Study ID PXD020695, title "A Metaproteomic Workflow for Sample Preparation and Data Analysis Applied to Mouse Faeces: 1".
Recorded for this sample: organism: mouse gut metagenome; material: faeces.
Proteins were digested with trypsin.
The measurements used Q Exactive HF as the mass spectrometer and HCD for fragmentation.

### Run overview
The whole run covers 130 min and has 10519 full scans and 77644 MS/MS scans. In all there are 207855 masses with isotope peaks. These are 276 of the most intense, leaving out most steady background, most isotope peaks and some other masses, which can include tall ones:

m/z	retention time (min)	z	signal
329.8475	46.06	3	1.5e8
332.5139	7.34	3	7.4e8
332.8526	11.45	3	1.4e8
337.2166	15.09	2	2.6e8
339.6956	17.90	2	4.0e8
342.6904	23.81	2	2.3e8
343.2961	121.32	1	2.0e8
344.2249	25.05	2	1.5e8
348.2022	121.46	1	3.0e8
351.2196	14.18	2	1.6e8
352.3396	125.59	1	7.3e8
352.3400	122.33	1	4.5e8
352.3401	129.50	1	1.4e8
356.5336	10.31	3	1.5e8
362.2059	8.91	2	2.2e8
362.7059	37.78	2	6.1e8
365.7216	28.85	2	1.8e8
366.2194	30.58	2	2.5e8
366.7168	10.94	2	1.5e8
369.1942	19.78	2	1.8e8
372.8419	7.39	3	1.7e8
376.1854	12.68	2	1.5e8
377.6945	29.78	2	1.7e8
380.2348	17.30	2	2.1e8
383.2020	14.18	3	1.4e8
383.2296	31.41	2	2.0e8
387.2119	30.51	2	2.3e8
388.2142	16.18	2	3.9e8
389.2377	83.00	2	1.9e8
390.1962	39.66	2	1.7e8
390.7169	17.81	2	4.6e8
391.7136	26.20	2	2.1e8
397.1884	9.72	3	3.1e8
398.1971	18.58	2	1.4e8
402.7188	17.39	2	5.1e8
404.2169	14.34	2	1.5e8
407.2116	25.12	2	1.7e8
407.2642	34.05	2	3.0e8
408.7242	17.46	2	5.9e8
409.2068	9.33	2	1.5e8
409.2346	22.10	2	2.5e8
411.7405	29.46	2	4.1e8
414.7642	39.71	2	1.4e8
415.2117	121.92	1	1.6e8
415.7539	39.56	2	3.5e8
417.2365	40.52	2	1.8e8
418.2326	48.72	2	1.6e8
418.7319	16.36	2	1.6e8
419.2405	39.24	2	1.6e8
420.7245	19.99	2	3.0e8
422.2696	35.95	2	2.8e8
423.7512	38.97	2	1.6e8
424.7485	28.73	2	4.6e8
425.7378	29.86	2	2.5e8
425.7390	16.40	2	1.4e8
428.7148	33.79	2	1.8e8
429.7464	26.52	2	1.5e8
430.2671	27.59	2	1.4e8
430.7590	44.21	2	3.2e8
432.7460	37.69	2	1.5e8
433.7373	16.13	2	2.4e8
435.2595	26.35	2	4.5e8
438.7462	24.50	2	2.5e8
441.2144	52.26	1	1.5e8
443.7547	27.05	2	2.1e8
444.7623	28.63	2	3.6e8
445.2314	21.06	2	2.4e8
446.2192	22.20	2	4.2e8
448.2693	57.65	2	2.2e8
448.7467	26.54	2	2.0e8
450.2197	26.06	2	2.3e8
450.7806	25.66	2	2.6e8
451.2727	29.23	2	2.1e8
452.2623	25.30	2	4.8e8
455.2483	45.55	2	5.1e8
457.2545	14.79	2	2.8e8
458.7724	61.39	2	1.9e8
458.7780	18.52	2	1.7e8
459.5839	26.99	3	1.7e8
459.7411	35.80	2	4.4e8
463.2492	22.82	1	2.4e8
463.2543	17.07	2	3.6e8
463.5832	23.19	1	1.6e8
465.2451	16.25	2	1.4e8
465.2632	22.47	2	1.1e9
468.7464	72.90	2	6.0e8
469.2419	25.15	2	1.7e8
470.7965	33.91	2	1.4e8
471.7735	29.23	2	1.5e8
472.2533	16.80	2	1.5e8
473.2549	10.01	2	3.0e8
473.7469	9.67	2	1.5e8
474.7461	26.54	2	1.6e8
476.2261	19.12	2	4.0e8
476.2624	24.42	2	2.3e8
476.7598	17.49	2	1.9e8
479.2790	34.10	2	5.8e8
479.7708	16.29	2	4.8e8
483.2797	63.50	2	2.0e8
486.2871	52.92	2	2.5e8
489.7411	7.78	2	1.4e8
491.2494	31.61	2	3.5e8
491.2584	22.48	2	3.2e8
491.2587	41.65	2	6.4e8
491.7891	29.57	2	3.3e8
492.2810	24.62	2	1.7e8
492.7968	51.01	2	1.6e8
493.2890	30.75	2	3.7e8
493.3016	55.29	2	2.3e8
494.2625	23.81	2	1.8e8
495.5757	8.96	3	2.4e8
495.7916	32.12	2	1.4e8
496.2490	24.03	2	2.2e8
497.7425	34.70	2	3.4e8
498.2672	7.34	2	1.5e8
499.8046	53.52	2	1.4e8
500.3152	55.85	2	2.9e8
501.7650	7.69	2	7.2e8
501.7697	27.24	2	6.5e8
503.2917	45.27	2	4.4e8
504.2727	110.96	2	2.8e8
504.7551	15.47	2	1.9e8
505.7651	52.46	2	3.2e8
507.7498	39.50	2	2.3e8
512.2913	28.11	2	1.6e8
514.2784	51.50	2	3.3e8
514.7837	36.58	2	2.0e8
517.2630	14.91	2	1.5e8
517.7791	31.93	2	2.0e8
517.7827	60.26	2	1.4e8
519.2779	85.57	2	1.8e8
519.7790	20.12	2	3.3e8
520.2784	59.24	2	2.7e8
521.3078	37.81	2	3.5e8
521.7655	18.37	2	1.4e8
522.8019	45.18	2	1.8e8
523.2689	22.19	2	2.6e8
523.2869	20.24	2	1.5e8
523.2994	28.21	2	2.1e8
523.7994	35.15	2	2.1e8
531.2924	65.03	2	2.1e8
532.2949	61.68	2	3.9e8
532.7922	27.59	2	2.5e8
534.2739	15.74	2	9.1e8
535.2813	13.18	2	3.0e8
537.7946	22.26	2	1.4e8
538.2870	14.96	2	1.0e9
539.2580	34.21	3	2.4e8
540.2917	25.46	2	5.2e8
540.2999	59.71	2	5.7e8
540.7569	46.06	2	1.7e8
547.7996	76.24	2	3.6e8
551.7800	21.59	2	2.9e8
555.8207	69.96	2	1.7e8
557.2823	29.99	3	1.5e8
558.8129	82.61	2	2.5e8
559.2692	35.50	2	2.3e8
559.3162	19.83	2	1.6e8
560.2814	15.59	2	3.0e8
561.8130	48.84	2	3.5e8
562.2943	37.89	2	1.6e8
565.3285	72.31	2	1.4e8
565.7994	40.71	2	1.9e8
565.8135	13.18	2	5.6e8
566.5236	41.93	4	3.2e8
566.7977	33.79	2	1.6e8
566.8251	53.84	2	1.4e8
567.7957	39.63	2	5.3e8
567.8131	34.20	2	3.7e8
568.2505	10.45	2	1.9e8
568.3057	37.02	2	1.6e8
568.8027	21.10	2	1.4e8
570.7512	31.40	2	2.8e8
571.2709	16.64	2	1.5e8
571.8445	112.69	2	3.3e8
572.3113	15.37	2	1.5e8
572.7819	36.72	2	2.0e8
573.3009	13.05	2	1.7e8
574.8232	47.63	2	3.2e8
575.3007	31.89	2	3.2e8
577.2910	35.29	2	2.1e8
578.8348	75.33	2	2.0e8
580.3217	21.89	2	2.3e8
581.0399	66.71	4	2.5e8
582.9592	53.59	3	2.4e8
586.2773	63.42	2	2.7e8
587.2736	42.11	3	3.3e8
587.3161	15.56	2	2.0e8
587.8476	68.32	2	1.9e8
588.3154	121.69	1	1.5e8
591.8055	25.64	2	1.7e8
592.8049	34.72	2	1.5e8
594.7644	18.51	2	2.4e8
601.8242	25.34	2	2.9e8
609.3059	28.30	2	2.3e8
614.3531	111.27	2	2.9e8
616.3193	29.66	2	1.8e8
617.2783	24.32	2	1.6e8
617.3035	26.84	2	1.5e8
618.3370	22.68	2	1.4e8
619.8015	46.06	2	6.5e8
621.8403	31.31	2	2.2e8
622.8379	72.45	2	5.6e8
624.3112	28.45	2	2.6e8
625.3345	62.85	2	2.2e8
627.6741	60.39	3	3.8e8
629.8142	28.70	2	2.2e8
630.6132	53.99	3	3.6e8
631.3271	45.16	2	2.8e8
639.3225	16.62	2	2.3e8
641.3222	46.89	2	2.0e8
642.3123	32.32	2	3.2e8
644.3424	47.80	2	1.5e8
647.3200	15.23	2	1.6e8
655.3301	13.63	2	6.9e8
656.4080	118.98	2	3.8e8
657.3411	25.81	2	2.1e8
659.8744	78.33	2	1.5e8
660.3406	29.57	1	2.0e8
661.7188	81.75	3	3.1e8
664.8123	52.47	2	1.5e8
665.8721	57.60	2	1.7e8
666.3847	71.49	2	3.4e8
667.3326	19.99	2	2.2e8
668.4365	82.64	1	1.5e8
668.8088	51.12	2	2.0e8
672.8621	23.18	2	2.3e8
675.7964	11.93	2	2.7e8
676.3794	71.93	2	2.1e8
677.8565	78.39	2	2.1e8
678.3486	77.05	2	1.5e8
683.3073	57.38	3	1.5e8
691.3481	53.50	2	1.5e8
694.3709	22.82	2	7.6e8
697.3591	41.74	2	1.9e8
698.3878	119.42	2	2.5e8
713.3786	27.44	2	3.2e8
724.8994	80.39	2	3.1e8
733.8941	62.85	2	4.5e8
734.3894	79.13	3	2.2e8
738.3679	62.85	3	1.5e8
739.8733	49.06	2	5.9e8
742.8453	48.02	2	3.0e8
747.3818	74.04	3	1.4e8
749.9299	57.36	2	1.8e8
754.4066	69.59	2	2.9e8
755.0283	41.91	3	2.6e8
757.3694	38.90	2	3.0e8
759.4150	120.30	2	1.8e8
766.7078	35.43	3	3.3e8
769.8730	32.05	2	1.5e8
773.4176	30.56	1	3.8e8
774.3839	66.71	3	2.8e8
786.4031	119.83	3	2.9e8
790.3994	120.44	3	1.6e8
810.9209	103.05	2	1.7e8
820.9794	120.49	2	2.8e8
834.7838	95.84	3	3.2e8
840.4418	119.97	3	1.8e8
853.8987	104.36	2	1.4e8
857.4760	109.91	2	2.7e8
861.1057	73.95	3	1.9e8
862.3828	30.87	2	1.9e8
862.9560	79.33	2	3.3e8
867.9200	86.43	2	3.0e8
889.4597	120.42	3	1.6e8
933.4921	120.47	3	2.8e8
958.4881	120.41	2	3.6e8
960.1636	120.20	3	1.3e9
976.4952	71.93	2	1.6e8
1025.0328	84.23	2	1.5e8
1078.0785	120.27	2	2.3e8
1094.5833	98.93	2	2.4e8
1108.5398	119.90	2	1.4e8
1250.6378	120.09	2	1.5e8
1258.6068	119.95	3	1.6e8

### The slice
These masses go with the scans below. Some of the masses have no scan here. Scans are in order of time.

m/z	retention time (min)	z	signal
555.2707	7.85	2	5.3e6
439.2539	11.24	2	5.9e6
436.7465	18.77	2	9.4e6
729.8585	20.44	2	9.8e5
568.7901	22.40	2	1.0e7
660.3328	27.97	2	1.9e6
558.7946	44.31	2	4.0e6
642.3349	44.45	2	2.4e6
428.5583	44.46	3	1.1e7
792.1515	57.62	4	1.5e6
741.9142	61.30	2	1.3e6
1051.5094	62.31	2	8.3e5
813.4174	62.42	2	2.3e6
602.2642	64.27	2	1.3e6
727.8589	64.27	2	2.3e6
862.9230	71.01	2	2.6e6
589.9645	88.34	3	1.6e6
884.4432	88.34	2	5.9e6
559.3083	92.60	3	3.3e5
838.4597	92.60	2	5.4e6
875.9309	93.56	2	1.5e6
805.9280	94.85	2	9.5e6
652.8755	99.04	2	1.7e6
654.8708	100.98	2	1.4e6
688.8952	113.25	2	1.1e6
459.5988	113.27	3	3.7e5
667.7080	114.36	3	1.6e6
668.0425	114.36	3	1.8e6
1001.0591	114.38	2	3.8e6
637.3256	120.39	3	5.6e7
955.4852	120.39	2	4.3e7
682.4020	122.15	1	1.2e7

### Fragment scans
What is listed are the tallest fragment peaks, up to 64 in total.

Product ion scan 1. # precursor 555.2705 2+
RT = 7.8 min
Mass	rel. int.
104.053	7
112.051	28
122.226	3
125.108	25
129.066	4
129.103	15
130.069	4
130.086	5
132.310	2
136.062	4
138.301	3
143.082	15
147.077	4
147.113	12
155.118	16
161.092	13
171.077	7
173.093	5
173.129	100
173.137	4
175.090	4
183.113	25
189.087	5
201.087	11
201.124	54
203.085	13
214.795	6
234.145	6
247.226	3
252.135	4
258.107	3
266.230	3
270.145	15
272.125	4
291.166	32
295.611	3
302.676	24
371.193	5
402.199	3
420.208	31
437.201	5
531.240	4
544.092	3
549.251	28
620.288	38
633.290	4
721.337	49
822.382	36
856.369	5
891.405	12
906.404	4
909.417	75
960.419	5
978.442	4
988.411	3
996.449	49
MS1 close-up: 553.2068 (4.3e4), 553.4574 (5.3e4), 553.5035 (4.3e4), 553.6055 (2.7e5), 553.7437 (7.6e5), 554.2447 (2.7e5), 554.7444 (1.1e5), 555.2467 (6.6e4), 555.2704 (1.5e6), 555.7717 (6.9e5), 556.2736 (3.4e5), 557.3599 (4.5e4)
Identified fragments: 147.113 y1; 234.145 y2; 291.166 y3; 420.208 y4; 549.251 y5; 620.288 y6; 721.337 y7; 822.382 y8; 909.417 y9; 996.449 y10; 201.124 b2; 129.103 y1-H2O; 130.086 y1-NH3; 402.199 y4-H2O; 531.240 y5-H2O; 891.405 y9-H2O; 978.442 y10-H2O; 183.113 b2-H2O; 270.145 b3-H2O; 371.193 b4-H2O; 173.129 a2; 161.092 internal-ST-CO; 171.077 internal-ST-H2O; 173.093 internal-TA; 189.087 internal-ST; 201.087 internal-AE
Putative peptide: LSSTTAEEGSK (0.99)

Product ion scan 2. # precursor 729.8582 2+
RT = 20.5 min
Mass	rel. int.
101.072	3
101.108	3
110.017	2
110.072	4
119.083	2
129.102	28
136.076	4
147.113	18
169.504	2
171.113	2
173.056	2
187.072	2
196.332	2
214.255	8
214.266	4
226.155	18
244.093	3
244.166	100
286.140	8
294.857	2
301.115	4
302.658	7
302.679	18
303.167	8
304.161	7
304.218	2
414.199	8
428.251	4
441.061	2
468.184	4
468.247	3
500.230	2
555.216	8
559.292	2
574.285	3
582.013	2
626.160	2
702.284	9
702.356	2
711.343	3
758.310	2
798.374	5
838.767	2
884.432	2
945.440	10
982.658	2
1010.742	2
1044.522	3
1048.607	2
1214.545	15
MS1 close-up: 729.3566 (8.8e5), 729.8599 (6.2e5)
Identified fragments: 147.113 y1; 244.166 y2; 574.285 y5; 711.343 y6; 798.374 y7; 945.440 y8; 171.113 b2; 286.140 b3; 414.199 b4; 884.432 b8; 1214.545 b11; 129.102 y1-H2O; 226.155 y2-H2O; 173.056 internal-GD; 244.093 internal-DQ; 301.115 internal-GDQ; 468.184 internal-HQSD; 101.072 imm(Q); 101.108 imm(K); 110.072 imm(H)
Putative peptide: LGDQVFSHQSDPK picked at isotope +1 (0.99)

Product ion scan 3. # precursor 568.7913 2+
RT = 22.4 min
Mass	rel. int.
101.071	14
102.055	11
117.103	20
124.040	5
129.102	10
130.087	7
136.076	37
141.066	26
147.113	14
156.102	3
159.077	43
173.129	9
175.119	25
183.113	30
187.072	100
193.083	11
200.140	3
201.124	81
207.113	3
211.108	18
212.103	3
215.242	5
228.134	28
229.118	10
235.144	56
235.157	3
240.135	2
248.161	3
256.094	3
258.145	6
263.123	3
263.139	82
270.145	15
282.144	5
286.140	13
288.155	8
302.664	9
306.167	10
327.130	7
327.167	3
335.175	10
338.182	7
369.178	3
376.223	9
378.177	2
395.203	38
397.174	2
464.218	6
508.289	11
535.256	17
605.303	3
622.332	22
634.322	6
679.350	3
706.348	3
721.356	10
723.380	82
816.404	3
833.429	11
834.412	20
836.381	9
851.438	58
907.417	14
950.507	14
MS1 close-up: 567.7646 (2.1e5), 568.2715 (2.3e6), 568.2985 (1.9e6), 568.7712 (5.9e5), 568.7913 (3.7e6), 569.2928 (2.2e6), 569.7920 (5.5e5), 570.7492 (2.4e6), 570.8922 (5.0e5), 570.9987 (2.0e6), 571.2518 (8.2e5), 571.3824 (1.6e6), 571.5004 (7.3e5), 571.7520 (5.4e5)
Identified fragments: 175.119 y1; 338.182 y2; 395.203 y3; 508.289 y4; 622.332 y5; 723.380 y6; 851.438 y7; 950.507 y8; 187.072 b2; 286.140 b3; 378.177 y3-NH3; 605.303 y5-NH3; 706.348 y6-NH3; 833.429 y7-H2O; 834.412 y7-NH3; 397.174 b4-NH3; 159.077 a2; 258.145 a3; 200.140 internal-VQ-CO; 201.124 internal-EV-CO; 211.108 internal-EV-H2O; 228.134 internal-VQ; 229.118 internal-EV; 101.071 imm(Q); 102.055 imm(E); 136.076 imm(Y)
Putative peptide: GEVQTNLGYR (0.99)

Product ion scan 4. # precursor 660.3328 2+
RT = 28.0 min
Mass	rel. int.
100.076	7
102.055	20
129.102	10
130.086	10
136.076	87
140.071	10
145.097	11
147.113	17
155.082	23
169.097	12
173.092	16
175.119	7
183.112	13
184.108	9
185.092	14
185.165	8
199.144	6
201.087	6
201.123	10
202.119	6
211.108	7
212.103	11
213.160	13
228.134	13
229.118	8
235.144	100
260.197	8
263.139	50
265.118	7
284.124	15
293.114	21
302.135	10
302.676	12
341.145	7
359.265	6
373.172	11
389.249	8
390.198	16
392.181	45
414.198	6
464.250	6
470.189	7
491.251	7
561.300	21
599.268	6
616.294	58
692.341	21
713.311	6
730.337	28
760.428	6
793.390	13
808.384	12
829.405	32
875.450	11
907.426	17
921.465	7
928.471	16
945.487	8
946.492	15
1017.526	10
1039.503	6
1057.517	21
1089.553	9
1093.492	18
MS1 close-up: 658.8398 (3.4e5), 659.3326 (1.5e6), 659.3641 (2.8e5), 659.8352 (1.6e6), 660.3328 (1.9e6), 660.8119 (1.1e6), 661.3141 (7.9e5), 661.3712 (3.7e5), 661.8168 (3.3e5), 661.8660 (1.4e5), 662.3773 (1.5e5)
Identified fragments: 147.113 y1; 390.198 y3; 616.294 y5; 730.337 y6; 829.405 y7; 928.471 y8; 1057.517 y9; 263.139 b2; 392.181 b3; 491.251 b4; 129.102 y1-H2O; 130.086 y1-NH3; 373.172 y3-NH3; 599.268 y5-NH3; 713.311 y6-NH3; 1039.503 y9-H2O; 235.144 a2; 184.108 internal-NP-CO; 199.144 internal-VV; 201.123 internal-EV-CO; 211.108 internal-EV-H2O; 212.103 internal-NP; 229.118 internal-EV; 265.118 internal-YE-CO; 293.114 internal-YE; 341.145 internal-NPE; 470.189 internal-PENE; 102.055 imm(E); 136.076 imm(Y)
Putative peptide: VYEVVNPENEK (0.99)

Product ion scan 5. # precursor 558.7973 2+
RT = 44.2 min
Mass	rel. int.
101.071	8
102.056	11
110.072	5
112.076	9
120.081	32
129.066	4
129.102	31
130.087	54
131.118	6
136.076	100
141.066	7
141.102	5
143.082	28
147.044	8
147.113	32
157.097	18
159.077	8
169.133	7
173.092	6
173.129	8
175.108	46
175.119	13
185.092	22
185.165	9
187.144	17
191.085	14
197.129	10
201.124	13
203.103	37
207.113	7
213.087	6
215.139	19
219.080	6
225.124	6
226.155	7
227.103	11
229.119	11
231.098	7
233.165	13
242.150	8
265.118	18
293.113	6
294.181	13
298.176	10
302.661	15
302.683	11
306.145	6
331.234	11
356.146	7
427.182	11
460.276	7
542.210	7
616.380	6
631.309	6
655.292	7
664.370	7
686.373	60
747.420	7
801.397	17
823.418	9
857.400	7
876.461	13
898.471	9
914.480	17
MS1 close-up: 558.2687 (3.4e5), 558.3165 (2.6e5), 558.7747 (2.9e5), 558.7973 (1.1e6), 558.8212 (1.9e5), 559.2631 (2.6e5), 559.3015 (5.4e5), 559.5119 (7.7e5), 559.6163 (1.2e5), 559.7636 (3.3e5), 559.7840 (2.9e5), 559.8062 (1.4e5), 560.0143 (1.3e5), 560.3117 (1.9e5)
Identified fragments: 147.113 y1; 331.234 y3; 460.276 y4; 686.373 y6; 801.397 y7; 914.480 y8; 203.103 b2; 129.102 y1-H2O; 130.087 y1-NH3; 185.092 b2-H2O; 298.176 b3-H2O; 175.108 a2; 356.146 internal-PEE; 427.182 internal-PEEA; 102.056 imm(E)
Putative peptide: TTLDPEEALK (0.99)

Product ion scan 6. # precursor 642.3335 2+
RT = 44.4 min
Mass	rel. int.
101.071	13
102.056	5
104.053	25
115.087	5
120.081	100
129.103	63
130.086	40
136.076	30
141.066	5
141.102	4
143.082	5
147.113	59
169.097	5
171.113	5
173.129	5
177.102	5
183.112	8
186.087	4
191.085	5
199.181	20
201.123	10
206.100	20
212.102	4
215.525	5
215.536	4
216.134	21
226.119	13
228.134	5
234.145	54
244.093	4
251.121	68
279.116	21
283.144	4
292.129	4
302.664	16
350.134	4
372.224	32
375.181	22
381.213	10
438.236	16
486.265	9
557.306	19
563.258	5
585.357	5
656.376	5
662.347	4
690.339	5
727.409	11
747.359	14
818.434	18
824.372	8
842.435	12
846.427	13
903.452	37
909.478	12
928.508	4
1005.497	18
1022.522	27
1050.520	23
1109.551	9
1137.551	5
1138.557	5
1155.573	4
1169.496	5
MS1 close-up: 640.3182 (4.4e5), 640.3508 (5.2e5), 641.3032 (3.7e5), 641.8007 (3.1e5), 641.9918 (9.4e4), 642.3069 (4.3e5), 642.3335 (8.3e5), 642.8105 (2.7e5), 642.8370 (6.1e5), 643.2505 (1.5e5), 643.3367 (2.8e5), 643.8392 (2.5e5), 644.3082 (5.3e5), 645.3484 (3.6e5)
Identified fragments: 147.113 y1; 234.145 y2; 381.213 y3; 438.236 y4; 909.478 y9; 375.181 b3; 690.339 b6; 747.359 b7; 846.427 b8; 903.452 b9; 1050.520 b10; 1137.551 b11; 129.103 y1-H2O; 130.086 y1-NH3; 216.134 y2-H2O; 191.085 a2; 662.347 a6; 818.434 a8; 1022.522 a10; 1109.551 a11; 141.102 internal-PA-CO; 169.097 internal-PA; 292.129 internal-GFS; 104.053 imm(M); 120.081 imm(F); 1138.557 b11 isotope
Putative peptide: SMRPAFGVGFSK (0.99)

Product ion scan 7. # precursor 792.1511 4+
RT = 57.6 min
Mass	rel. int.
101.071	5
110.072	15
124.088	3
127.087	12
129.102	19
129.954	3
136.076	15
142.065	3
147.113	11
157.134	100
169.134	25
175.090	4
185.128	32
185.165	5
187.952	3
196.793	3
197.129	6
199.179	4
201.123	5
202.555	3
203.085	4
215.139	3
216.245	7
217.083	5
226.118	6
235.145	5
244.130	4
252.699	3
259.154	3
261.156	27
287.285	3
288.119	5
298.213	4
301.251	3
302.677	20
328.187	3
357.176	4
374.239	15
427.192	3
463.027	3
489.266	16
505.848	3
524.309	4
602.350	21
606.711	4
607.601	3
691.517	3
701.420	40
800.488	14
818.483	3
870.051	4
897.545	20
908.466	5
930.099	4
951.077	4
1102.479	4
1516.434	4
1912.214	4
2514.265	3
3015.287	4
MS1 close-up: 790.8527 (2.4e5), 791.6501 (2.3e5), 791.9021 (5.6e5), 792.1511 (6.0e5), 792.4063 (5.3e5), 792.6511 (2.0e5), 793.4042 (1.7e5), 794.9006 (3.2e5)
Identified fragments: 147.113 y1; 261.156 y2; 374.239 y3; 489.266 y4; 602.350 y5; 701.420 y6; 800.488 y7; 897.545 y8; 185.128 b2; 298.213 b3; 908.466 b8; 129.102 y1-H2O; 244.130 y2-NH3; 157.134 a2; 169.134 internal-PV-CO; 197.129 internal-PV; 328.187 internal-VID; 357.176 internal-IEN; 524.309 internal-PVVID; 101.071 imm(Q); 110.072 imm(H); 136.076 imm(Y)
Putative peptide: AIIENMHVYN[Deamidated]GPNHPHEAQNPVVIDINK picked at isotope +1 (0.50); else AIIENMHVYNGPNHPHEAQNPVVIDINK picked at isotope +2 (0.25); else AIIENMHVYNGPN[Deamidated]HPHEAQNPVVIDINK picked at isotope +1 (0.05); else another sequence or form (0.20)
The 1 Da shift has two readings: isotope or deamidation.

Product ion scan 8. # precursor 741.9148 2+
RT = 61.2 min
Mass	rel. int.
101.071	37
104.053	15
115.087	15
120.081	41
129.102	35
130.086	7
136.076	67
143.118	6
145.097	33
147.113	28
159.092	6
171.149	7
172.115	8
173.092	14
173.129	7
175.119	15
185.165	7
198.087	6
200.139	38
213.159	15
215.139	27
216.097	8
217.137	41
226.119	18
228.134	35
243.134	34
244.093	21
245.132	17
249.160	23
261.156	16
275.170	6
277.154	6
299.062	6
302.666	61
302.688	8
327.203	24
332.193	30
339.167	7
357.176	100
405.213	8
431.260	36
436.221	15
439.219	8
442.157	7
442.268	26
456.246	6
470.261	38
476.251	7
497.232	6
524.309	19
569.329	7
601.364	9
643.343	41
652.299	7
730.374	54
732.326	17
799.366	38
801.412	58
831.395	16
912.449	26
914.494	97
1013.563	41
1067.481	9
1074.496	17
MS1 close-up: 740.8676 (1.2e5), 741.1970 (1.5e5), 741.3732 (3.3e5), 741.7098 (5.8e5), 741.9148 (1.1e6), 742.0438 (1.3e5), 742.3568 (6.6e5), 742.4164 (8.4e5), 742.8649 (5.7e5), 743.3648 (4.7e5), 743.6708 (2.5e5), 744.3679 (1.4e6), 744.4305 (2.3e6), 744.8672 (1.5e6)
Identified fragments: 147.113 y1; 275.170 y3; 332.193 y4; 431.260 y5; 643.343 y7; 730.374 y8; 801.412 y9; 914.494 y10; 1013.563 y11; 243.134 b2; 357.176 b3; 470.261 b4; 569.329 b5; 129.102 y1-H2O; 130.086 y1-NH3; 200.139 y2-H2O; 339.167 b3-H2O; 215.139 a2; 442.268 a4; 185.165 internal-LV-CO; 213.159 internal-LV; 216.097 internal-EN-CO; 228.134 internal-NL; 244.093 internal-EN; 327.203 internal-NLV; 456.246 internal-ENLV; 497.232 internal-PDVGGA
Putative peptide: LENLVIASPDVGGAK (0.99)

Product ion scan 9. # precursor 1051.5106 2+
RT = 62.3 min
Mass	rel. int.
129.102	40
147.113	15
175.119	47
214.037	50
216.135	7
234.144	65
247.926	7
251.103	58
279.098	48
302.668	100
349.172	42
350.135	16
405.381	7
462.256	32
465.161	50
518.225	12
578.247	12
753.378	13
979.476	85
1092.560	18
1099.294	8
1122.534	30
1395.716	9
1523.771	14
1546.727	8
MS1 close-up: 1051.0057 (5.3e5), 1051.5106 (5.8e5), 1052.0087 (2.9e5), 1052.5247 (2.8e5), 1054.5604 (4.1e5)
Identified fragments: 147.113 y1; 234.144 y2; 349.172 y3; 462.256 y4; 753.378 y6; 979.476 y8; 1092.560 y9; 1523.771 y13; 279.098 b2; 350.135 b3; 465.161 b4; 578.247 b5; 1122.534 b10; 129.102 y1-H2O; 216.135 y2-H2O; 251.103 a2; 518.225 internal-PEYQ
Putative peptide: DYADIESSKLPEYQIDSK picked at isotope +1 (0.99)

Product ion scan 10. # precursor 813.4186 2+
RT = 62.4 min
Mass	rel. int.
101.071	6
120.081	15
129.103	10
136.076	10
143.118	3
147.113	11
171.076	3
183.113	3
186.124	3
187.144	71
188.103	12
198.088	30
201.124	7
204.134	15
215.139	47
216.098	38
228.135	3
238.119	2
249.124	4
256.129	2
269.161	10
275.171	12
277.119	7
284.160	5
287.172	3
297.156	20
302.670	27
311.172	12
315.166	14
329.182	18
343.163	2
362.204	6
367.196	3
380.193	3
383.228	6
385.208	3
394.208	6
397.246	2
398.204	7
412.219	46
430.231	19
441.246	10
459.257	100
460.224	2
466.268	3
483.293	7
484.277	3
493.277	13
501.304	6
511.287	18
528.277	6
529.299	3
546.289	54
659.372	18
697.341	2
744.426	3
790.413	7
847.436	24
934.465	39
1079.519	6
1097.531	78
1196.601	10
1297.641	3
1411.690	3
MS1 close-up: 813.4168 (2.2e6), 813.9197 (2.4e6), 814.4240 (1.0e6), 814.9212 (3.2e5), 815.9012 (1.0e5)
Identified fragments: 147.113 y1; 204.134 y2; 275.171 y3; 362.204 y4; 459.257 y5; 546.289 y6; 659.372 y7; 790.413 y8; 847.436 y9; 934.465 y10; 1097.531 y11; 1196.601 y12; 1297.641 y13; 1411.690 y14; 215.139 b2; 329.182 b3; 430.231 b4; 529.299 b5; 129.103 y1-H2O; 186.124 y2-H2O; 441.246 y5-H2O; 528.277 y6-H2O; 1079.519 y11-H2O; 697.341 y14-H2O²⁺; 311.172 b3-H2O; 412.219 b4-H2O; 511.287 b5-H2O; 187.144 a2; 501.304 a5; 183.113 internal-TV-H2O; 188.103 internal-NT-CO; 198.088 internal-NT-H2O; 201.124 internal-TV; 216.098 internal-NT; 228.135 internal-LN; 238.119 internal-PSA-H2O; 256.129 internal-PSA; 297.156 internal-NTV-H2O; 315.166 internal-NTV; 343.163 internal-SPSA; 385.208 internal-LSPS; 136.076 imm(Y)
Putative peptide: TLNTVYSGMLSPSAGK (0.99)

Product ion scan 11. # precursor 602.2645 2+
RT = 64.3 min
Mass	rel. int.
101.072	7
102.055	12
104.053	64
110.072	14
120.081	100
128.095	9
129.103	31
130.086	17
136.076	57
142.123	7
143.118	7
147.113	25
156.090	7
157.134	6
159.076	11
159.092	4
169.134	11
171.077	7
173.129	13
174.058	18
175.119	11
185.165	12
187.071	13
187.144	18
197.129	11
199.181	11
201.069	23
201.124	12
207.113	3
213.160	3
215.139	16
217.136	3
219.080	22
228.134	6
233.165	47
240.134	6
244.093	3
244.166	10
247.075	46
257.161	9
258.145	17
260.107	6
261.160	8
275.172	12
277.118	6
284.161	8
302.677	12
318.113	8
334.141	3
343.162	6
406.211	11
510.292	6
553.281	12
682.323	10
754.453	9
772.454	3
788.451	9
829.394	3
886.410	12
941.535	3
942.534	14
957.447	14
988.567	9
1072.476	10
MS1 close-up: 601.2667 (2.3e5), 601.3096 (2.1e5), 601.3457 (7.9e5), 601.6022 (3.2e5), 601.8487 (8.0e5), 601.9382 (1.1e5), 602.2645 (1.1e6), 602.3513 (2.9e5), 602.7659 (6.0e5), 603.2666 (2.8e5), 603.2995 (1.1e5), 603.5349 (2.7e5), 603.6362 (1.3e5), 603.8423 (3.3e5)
Identified fragments: 147.113 y1; 275.172 y2; 406.211 y3; 553.281 y4; 682.323 y5; 829.394 y6; 886.410 y7; 957.447 y8; 1072.476 y9; 247.075 b2; 318.113 b3; 129.103 y1-H2O; 130.086 y1-NH3; 257.161 y2-H2O; 258.145 y2-NH3; 219.080 a2; 159.076 internal-DA-CO; 187.071 internal-DA; 244.093 internal-DAG; 260.107 internal-MQ; 277.118 internal-FE; 334.141 internal-GFE; 101.072 imm(Q); 102.055 imm(E); 104.053 imm(M); 120.081 imm(F)
Putative peptide: MDAGFEFMQK (0.99)

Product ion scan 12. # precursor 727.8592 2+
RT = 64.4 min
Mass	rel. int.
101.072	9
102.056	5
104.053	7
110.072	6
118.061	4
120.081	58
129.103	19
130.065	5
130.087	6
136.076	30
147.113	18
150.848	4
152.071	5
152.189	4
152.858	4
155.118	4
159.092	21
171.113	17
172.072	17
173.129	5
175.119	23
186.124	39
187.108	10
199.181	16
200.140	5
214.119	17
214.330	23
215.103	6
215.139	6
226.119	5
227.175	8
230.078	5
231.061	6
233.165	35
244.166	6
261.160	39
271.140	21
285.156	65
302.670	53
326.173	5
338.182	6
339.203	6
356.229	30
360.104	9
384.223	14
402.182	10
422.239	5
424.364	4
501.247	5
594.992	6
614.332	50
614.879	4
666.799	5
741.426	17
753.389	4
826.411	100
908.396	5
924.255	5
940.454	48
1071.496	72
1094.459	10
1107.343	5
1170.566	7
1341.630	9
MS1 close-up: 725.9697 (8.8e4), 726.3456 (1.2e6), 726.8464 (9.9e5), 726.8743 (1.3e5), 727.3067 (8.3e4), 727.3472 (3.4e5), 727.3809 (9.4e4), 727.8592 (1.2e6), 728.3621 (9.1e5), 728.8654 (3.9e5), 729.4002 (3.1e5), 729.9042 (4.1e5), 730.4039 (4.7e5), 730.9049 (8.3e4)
Identified fragments: 175.119 y1; 338.182 y2; 501.247 y3; 614.332 y4; 826.411 y6; 940.454 y7; 1071.496 y8; 1170.566 y9; 1341.630 y11; 171.113 b2; 285.156 b3; 384.223 b4; 356.229 a4; 172.072 internal-GN; 186.124 internal-NV-CO; 214.119 internal-NV; 271.140 internal-GNV; 326.173 internal-PDL; 402.182 internal-GNVM; 104.053 imm(M); 136.076 imm(Y)
Putative peptide: IGNVMNPDLYYR (0.99)

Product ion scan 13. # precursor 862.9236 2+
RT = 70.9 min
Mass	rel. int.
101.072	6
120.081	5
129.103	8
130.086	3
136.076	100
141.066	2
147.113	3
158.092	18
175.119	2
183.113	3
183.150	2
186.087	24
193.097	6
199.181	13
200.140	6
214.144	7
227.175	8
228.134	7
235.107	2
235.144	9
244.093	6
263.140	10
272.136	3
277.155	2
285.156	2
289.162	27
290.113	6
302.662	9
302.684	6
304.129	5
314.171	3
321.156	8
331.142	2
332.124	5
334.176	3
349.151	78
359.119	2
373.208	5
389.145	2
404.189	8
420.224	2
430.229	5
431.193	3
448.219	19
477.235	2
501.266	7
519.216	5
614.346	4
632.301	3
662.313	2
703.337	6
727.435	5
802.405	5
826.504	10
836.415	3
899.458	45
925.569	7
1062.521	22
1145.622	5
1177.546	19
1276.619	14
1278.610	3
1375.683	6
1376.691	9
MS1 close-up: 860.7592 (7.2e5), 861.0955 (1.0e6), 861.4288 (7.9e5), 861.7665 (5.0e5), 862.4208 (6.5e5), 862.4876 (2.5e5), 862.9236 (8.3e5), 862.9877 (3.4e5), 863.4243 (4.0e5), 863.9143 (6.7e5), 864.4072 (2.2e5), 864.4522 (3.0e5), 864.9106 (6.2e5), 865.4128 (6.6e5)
Identified fragments: 175.119 y1; 289.162 y2; 404.189 y3; 519.216 y4; 632.301 y5; 703.337 y6; 802.405 y7; 899.458 y8; 1062.521 y9; 1177.546 y10; 1276.619 y11; 1375.683 y12; 186.087 b2; 349.151 b3; 448.219 b4; 662.313 b6; 272.136 y2-NH3; 331.142 b3-H2O; 332.124 b3-NH3; 431.193 b4-NH3; 158.092 a2; 321.156 a3; 420.224 a4; 235.107 internal-AY; 235.144 internal-YV-CO; 263.140 internal-YV; 314.171 internal-VVD; 334.176 internal-AYV; 477.235 internal-YVVD; 136.076 imm(Y); 1376.691 y12 isotope
Putative peptide: NAYVVDYPVALDDNR picked at isotope +1 (0.99)

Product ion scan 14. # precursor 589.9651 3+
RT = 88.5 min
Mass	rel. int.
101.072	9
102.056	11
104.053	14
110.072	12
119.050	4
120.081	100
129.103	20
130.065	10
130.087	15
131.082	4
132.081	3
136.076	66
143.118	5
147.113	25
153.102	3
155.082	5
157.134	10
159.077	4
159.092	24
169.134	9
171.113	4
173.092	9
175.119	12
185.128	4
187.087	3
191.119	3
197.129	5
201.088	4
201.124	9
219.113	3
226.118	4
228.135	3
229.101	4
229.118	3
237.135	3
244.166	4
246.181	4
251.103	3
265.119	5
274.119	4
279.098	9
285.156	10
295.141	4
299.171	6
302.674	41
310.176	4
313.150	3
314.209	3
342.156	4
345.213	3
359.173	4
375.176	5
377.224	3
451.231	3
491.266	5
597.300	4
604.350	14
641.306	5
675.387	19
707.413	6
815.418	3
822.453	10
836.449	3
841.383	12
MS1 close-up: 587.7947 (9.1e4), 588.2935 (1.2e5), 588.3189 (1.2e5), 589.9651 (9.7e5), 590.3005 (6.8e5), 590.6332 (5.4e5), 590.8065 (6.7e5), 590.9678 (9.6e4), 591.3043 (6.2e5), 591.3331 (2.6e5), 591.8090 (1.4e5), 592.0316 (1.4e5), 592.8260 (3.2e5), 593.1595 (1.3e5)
Identified fragments: 147.113 y1; 246.181 y2; 377.224 y3; 491.266 y4; 604.350 y5; 302.674 y5²⁺; 675.387 y6; 822.453 y7; 171.113 b2; 285.156 b3; 597.300 b6; 129.103 y1-H2O; 130.087 y1-NH3; 153.102 b2-H2O; 451.231 b5-H2O; 143.118 a2; 157.134 internal-AI-CO; 185.128 internal-AI; 191.119 internal-AF-CO; 219.113 internal-AF; 228.135 internal-IN; 251.103 internal-YD-CO; 279.098 internal-YD; 295.141 internal-PSQ-H2O; 299.171 internal-AIN; 313.150 internal-PSQ; 359.173 internal-INM; 101.072 imm(Q); 104.053 imm(M); 120.081 imm(F); 136.076 imm(Y)
Putative peptide: LGNPSQYDAFAINMVK (0.99)

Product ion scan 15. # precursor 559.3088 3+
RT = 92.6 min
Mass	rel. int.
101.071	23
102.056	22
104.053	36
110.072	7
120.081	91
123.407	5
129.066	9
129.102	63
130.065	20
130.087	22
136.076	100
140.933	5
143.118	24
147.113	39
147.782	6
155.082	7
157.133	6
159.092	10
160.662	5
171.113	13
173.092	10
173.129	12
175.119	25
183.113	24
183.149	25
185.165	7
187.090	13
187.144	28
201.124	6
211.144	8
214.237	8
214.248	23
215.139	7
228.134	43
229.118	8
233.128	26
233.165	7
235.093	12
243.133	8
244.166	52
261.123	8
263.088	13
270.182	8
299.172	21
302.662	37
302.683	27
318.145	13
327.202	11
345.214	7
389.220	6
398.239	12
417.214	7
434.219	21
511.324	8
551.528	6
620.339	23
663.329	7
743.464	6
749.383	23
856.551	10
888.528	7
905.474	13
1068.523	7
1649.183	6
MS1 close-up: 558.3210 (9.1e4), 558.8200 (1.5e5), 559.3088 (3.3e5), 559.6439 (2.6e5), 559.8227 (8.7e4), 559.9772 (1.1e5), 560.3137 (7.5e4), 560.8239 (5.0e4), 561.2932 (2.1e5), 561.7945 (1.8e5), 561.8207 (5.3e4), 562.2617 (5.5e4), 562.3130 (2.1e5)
Identified fragments: 147.113 y1; 244.166 y2; 345.214 y3; 620.339 y6; 749.383 y7; 905.474 y9; 129.066 b2; 228.134 b3; 327.202 b4; 398.239 b5; 511.324 b6; 129.102 y1-H2O; 130.087 y1-NH3; 101.071 a2; 143.118 internal-AV-CO; 155.082 internal-AT-H2O; 171.113 internal-AV; 173.092 internal-AT; 183.149 internal-LP-CO; 201.124 internal-VE-CO; 211.144 internal-LP; 229.118 internal-VE; 233.128 internal-PY-CO; 261.123 internal-PY; 270.182 internal-AVV; 318.145 internal-PYG; 417.214 internal-PYGV; 102.056 imm(E); 120.081 imm(F); 136.076 imm(Y)
Putative peptide: GAVVALPYGVEGFATPK (0.99)

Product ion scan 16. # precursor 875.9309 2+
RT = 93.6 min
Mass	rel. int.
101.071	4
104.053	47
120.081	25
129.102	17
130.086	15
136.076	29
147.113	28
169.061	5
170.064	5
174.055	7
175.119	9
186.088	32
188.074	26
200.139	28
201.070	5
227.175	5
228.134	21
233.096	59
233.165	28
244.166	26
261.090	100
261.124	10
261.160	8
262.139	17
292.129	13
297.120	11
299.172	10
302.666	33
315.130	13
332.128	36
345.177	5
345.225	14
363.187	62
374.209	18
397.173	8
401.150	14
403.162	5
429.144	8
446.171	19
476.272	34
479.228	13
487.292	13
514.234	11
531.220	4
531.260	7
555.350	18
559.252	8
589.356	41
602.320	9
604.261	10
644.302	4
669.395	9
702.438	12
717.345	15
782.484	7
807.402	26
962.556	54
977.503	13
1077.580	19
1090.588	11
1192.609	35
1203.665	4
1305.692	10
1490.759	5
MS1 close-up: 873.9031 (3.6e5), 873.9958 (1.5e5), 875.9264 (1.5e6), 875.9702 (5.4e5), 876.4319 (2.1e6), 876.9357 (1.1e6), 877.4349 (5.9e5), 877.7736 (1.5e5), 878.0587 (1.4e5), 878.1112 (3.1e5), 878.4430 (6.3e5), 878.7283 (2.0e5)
Identified fragments: 147.113 y1; 262.139 y2; 363.187 y3; 476.272 y4; 589.356 y5; 702.438 y6; 962.556 y8; 1077.580 y9; 1192.609 y10; 1305.692 y11; 261.090 b2; 332.128 b3; 446.171 b4; 559.252 b5; 129.102 y1-H2O; 130.086 y1-NH3; 345.177 y3-H2O; 429.144 b4-NH3; 233.096 a2; 531.260 a5; 186.088 internal-AN; 200.139 internal-NL-CO; 227.175 internal-IL; 228.134 internal-NL; 261.124 internal-PY; 297.120 internal-EAN-H2O; 299.172 internal-ANL; 315.130 internal-EAN; 374.209 internal-PYI; 487.292 internal-PYIL; 104.053 imm(M); 136.076 imm(Y)
Putative peptide: MEANLDN[Deamidated]PYILITDK (0.99)

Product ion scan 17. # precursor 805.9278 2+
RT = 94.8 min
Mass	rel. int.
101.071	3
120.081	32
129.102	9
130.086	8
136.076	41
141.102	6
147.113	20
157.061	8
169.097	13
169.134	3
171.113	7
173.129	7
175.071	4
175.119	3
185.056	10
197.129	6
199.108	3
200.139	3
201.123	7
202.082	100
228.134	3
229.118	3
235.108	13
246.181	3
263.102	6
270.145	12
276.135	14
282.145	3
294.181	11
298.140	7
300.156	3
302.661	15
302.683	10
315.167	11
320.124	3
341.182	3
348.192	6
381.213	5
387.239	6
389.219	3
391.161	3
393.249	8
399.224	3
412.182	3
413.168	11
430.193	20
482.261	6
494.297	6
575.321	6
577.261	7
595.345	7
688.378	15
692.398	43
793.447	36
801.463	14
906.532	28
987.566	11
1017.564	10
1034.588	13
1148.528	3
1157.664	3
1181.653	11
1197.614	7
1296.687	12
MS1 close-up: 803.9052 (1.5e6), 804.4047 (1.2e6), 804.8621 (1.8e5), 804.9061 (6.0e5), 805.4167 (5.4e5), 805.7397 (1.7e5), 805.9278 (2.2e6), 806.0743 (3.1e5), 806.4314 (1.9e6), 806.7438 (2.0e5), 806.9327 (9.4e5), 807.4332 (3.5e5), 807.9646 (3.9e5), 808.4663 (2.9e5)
Identified fragments: 147.113 y1; 294.181 y2; 393.249 y3; 494.297 y4; 595.345 y5; 692.398 y6; 793.447 y7; 906.532 y8; 1034.588 y9; 1181.653 y10; 1296.687 y11; 202.082 b2; 315.167 b3; 430.193 b4; 577.261 b5; 129.102 y1-H2O; 130.086 y1-NH3; 1017.564 y9-NH3; 185.056 b2-NH3; 298.140 b3-NH3; 412.182 b4-H2O; 413.168 b4-NH3; 171.113 internal-TP-CO; 173.129 internal-TV-CO; 199.108 internal-TP; 200.139 internal-NL-CO; 201.123 internal-TV; 228.134 internal-NL; 229.118 internal-LD; 235.108 internal-DF-CO; 263.102 internal-DF; 276.135 internal-FQ; 282.145 internal-TPT-H2O; 300.156 internal-TPT; 348.192 internal-TVF; 389.219 internal-FQI; 391.161 internal-DFQ; 399.224 internal-PTTV; 101.071 imm(Q); 120.081 imm(F)
Putative peptide: SNLDFQITPTTVFK (0.99)

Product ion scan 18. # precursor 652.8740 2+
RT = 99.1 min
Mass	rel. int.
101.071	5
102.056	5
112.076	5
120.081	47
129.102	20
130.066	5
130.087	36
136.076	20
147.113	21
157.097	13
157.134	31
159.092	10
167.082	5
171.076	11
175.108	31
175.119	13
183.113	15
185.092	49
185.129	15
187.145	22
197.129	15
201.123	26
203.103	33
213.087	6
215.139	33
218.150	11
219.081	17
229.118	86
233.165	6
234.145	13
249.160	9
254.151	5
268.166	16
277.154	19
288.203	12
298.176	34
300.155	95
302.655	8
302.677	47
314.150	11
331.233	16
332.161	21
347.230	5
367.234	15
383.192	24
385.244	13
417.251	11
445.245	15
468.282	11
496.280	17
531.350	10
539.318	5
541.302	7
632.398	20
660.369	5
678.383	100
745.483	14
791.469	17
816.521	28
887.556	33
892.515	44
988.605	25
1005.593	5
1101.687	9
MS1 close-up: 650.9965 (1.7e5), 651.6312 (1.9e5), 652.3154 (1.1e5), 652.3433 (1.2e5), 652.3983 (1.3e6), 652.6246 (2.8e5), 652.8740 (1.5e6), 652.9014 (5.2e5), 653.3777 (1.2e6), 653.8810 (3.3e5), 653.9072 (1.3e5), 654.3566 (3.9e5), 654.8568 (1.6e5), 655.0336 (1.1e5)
Identified fragments: 147.113 y1; 234.145 y2; 347.230 y3; 678.383 y6; 791.469 y7; 892.515 y8; 1005.593 y9; 229.118 b2; 300.155 b3; 129.102 y1-H2O; 130.087 y1-NH3; 660.369 y6-H2O; 496.280 b5-H2O; 201.123 a2; 298.176 internal-IPS; 314.150 internal-PSF-H2O; 332.161 internal-PSF; 445.245 internal-IPSF; 120.081 imm(F)
Putative peptide: LDAITIPSFISK (0.90)
Looks chimeric with: TTLTAAITTVLAK, 2+, precursor 652.40. Ions: 203.103 b2; 218.150 y2; 331.233 y3; 531.350 y5; 632.398 y6; 745.483 y7; 816.521 y8; 887.556 y9; 988.605 y10; 1101.687 y11

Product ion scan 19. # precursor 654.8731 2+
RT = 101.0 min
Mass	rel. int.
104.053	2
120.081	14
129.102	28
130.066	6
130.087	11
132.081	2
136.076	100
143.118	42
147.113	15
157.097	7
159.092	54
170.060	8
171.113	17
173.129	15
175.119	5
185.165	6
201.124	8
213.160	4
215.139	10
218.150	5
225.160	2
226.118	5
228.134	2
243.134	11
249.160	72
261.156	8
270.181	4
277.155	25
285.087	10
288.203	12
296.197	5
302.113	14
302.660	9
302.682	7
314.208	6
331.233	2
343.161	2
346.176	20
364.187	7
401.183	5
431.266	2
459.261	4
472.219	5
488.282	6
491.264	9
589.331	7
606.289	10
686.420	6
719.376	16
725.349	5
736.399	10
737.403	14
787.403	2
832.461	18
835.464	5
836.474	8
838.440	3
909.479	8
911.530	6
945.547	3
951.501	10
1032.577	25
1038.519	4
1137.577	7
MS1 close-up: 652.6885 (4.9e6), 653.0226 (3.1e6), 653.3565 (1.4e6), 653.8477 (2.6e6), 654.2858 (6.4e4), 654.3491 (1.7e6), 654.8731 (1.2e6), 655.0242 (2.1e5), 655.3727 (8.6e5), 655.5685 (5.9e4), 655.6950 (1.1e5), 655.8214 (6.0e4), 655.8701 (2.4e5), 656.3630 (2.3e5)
Identified fragments: 147.113 y1; 491.264 y4; 606.289 y5; 719.376 y6; 832.461 y7; 945.547 y8; 1032.577 y9; 277.155 b2; 364.187 b3; 129.102 y1-H2O; 130.087 y1-NH3; 346.176 b3-H2O; 459.261 b4-H2O; 249.160 a2; 173.129 internal-LS-CO; 201.124 internal-LS; 296.197 internal-LSI-H2O; 314.208 internal-LSI; 343.161 internal-LDN; 104.053 imm(M); 136.076 imm(Y)
Putative peptide: YLSILLDNMVK (0.90)

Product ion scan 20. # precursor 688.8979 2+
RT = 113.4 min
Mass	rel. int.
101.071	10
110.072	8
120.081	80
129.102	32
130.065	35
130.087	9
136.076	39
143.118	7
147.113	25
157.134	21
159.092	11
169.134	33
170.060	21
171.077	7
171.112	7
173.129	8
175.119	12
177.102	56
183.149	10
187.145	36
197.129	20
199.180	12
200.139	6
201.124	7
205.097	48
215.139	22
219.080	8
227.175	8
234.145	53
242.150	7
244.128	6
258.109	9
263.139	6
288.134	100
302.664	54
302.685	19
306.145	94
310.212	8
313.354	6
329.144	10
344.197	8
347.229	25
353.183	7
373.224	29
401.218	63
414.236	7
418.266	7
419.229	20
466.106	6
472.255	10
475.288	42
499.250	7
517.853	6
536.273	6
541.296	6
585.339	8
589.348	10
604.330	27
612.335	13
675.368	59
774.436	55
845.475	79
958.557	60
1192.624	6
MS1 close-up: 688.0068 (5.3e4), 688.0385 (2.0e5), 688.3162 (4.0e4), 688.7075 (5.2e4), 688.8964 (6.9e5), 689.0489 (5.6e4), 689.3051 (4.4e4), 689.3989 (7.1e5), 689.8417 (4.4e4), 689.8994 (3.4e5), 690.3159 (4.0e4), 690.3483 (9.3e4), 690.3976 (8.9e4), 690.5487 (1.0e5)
Identified fragments: 147.113 y1; 234.145 y2; 347.229 y3; 418.266 y4; 475.288 y5; 604.330 y6; 675.368 y7; 774.436 y8; 845.475 y9; 958.557 y10; 205.097 b2; 306.145 b3; 419.229 b4; 129.102 y1-H2O; 130.087 y1-NH3; 414.236 y9-H2O²⁺; 288.134 b3-H2O; 401.218 b4-H2O; 585.339 b6-H2O; 177.102 a2; 143.118 internal-AV-CO; 171.112 internal-AV; 173.129 internal-IS-CO; 187.145 internal-TI-CO; 197.129 internal-TI-H2O; 199.180 internal-IL-CO; 201.124 internal-IS; 215.139 internal-TI; 227.175 internal-IL; 242.150 internal-AVA; 258.109 internal-AEG; 329.144 internal-AEGA; 120.081 imm(F)
Putative peptide: GFTILAVAEGAISK (0.99)

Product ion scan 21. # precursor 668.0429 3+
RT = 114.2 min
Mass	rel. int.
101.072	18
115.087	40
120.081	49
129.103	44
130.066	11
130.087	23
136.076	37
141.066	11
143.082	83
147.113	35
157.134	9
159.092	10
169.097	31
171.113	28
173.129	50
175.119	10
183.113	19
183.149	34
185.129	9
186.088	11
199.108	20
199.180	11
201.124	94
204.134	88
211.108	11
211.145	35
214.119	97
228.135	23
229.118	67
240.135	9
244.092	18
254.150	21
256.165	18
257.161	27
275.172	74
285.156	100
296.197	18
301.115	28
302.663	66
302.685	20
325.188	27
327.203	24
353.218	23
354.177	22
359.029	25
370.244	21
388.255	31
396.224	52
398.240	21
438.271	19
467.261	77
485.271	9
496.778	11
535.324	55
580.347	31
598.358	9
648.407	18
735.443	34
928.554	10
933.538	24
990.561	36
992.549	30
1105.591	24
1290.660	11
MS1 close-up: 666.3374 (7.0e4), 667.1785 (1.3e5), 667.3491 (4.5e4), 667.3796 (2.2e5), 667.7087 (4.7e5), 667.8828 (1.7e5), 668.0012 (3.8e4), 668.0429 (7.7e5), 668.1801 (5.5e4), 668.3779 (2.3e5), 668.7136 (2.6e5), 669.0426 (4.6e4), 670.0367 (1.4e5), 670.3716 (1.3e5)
Identified fragments: 147.113 y1; 204.134 y2; 275.172 y3; 388.255 y4; 535.324 y5; 648.407 y6; 735.443 y7; 933.538 y9; 990.561 y10; 1105.591 y11; 1290.660 y14; 143.082 b2; 214.119 b3; 285.156 b4; 398.240 b5; 485.271 b6; 598.358 b7; 129.103 y1-H2O; 130.087 y1-NH3; 257.161 y3-H2O; 370.244 y4-H2O; 467.261 b6-H2O; 580.347 b7-H2O; 115.087 a2; 157.134 internal-AI-CO; 171.113 internal-IG; 173.129 internal-IS-CO; 183.113 internal-IS-H2O; 185.129 internal-AI; 186.088 internal-GGA; 199.108 internal-PT; 201.124 internal-IS; 228.135 internal-IGG; 244.092 internal-GAD; 256.165 internal-AAI; 301.115 internal-GGAD; 327.203 internal-AAAI; 120.081 imm(F)
Putative peptide: AAAAISIIGGADGPTSIFLAGK picked at isotope +1 (0.99)

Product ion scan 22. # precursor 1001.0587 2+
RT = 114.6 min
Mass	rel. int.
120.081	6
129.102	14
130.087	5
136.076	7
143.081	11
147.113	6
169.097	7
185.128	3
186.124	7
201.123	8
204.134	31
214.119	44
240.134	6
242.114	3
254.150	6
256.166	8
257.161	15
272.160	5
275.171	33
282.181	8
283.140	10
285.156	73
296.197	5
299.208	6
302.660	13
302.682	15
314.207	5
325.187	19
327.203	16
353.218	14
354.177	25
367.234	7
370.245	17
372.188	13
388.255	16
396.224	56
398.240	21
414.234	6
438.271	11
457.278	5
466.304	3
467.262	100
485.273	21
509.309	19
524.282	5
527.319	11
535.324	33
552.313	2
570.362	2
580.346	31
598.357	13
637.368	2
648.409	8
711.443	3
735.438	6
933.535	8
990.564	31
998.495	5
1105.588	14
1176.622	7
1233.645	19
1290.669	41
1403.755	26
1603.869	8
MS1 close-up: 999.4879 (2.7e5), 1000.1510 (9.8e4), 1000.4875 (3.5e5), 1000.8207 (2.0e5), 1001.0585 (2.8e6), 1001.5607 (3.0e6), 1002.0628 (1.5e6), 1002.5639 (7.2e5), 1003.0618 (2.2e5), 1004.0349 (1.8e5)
Identified fragments: 147.113 y1; 204.134 y2; 275.171 y3; 388.255 y4; 535.324 y5; 648.409 y6; 735.438 y7; 933.535 y9; 990.564 y10; 1105.588 y11; 1176.622 y12; 1233.645 y13; 1290.669 y14; 1403.755 y15; 1603.869 y17; 143.081 b2; 214.119 b3; 285.156 b4; 398.240 b5; 485.273 b6; 598.357 b7; 711.443 b8; 129.102 y1-H2O; 130.087 y1-NH3; 257.161 y3-H2O; 370.245 y4-H2O; 467.262 b6-H2O; 580.346 b7-H2O; 186.124 a3; 457.278 a6; 570.362 a7; 185.128 internal-AI; 201.123 internal-IS; 254.150 internal-AIS-H2O; 256.166 internal-AAI; 272.160 internal-AIS; 296.197 internal-ISI-H2O; 314.207 internal-ISI; 327.203 internal-AAAI; 120.081 imm(F)
Putative peptide: AAAAISIIGGADGPTSIFLAGK (0.99)

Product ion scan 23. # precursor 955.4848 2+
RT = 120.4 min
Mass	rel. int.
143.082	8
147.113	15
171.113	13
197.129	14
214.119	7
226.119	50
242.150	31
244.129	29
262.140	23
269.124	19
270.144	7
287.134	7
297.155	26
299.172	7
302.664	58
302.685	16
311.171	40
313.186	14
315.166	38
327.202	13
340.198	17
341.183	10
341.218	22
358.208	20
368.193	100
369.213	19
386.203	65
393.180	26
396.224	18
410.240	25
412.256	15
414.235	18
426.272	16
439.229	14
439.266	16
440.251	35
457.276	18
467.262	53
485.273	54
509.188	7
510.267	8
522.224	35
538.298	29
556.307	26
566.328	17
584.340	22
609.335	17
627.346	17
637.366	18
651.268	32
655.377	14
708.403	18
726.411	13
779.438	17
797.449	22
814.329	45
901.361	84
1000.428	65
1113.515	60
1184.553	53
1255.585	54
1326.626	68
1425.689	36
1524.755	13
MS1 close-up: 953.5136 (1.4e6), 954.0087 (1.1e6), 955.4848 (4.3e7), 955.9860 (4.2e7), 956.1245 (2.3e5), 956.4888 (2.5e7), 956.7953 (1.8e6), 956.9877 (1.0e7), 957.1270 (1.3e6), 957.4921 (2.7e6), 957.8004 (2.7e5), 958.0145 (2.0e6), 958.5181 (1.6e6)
Identified fragments: 147.113 y1; 262.140 y2; 393.180 y3; 522.224 y4; 651.268 y5; 814.329 y6; 901.361 y7; 1000.428 y8; 1113.515 y9; 1184.553 y10; 1255.585 y11; 1326.626 y12; 1425.689 y13; 1524.755 y14; 244.129 b3; 315.166 b4; 386.203 b5; 485.273 b6; 584.340 b7; 655.377 b8; 726.411 b9; 797.449 b10; 226.119 b3-H2O; 297.155 b4-H2O; 368.193 b5-H2O; 467.262 b6-H2O; 566.328 b7-H2O; 637.366 b8-H2O; 708.403 b9-H2O; 779.438 b10-H2O; 358.208 a5; 457.276 a6; 143.082 internal-AA; 171.113 internal-VA; 214.119 internal-AAA; 242.150 internal-VAA; 313.186 internal-VAAA; 327.202 internal-AAAL; 341.218 internal-VAAV; 509.188 internal-SYEE
Putative peptide: GSVAAVVAAALVSYEEMDK (0.99)

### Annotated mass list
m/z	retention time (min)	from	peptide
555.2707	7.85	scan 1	LSSTTAEEGSK
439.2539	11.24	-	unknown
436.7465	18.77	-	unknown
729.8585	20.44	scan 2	LGDQVFSHQSDPK picked at isotope +1
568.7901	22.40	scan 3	GEVQTNLGYR
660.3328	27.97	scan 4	VYEVVNPENEK
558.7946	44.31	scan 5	TTLDPEEALK
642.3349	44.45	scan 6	SMRPAFGVGFSK
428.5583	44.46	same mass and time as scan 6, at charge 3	SMRPAFGVGFSK
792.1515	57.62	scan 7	AIIENMHVYN[Deamidated]GPNHPHEAQNPVVIDINK picked at isotope +1 (uncertain)
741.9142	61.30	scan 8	LENLVIASPDVGGAK
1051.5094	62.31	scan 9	DYADIESSKLPEYQIDSK picked at isotope +1
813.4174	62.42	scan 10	TLNTVYSGMLSPSAGK
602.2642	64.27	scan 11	MDAGFEFMQK
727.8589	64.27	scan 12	IGNVMNPDLYYR
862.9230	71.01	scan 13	NAYVVDYPVALDDNR picked at isotope +1
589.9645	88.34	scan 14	LGNPSQYDAFAINMVK
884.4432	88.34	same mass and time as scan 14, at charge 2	LGNPSQYDAFAINMVK
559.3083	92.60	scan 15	GAVVALPYGVEGFATPK
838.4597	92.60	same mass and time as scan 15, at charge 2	GAVVALPYGVEGFATPK
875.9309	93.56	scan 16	MEANLDN[Deamidated]PYILITDK
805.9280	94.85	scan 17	SNLDFQITPTTVFK
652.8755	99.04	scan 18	LDAITIPSFISK
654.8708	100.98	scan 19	YLSILLDNMVK
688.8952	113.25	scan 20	GFTILAVAEGAISK
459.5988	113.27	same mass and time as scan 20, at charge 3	GFTILAVAEGAISK
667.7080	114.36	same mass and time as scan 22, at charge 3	AAAAISIIGGADGPTSIFLAGK
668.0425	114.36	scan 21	AAAAISIIGGADGPTSIFLAGK picked at isotope +1
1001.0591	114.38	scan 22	AAAAISIIGGADGPTSIFLAGK
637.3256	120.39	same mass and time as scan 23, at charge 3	GSVAAVVAAALVSYEEMDK
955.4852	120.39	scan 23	GSVAAVVAAALVSYEEMDK
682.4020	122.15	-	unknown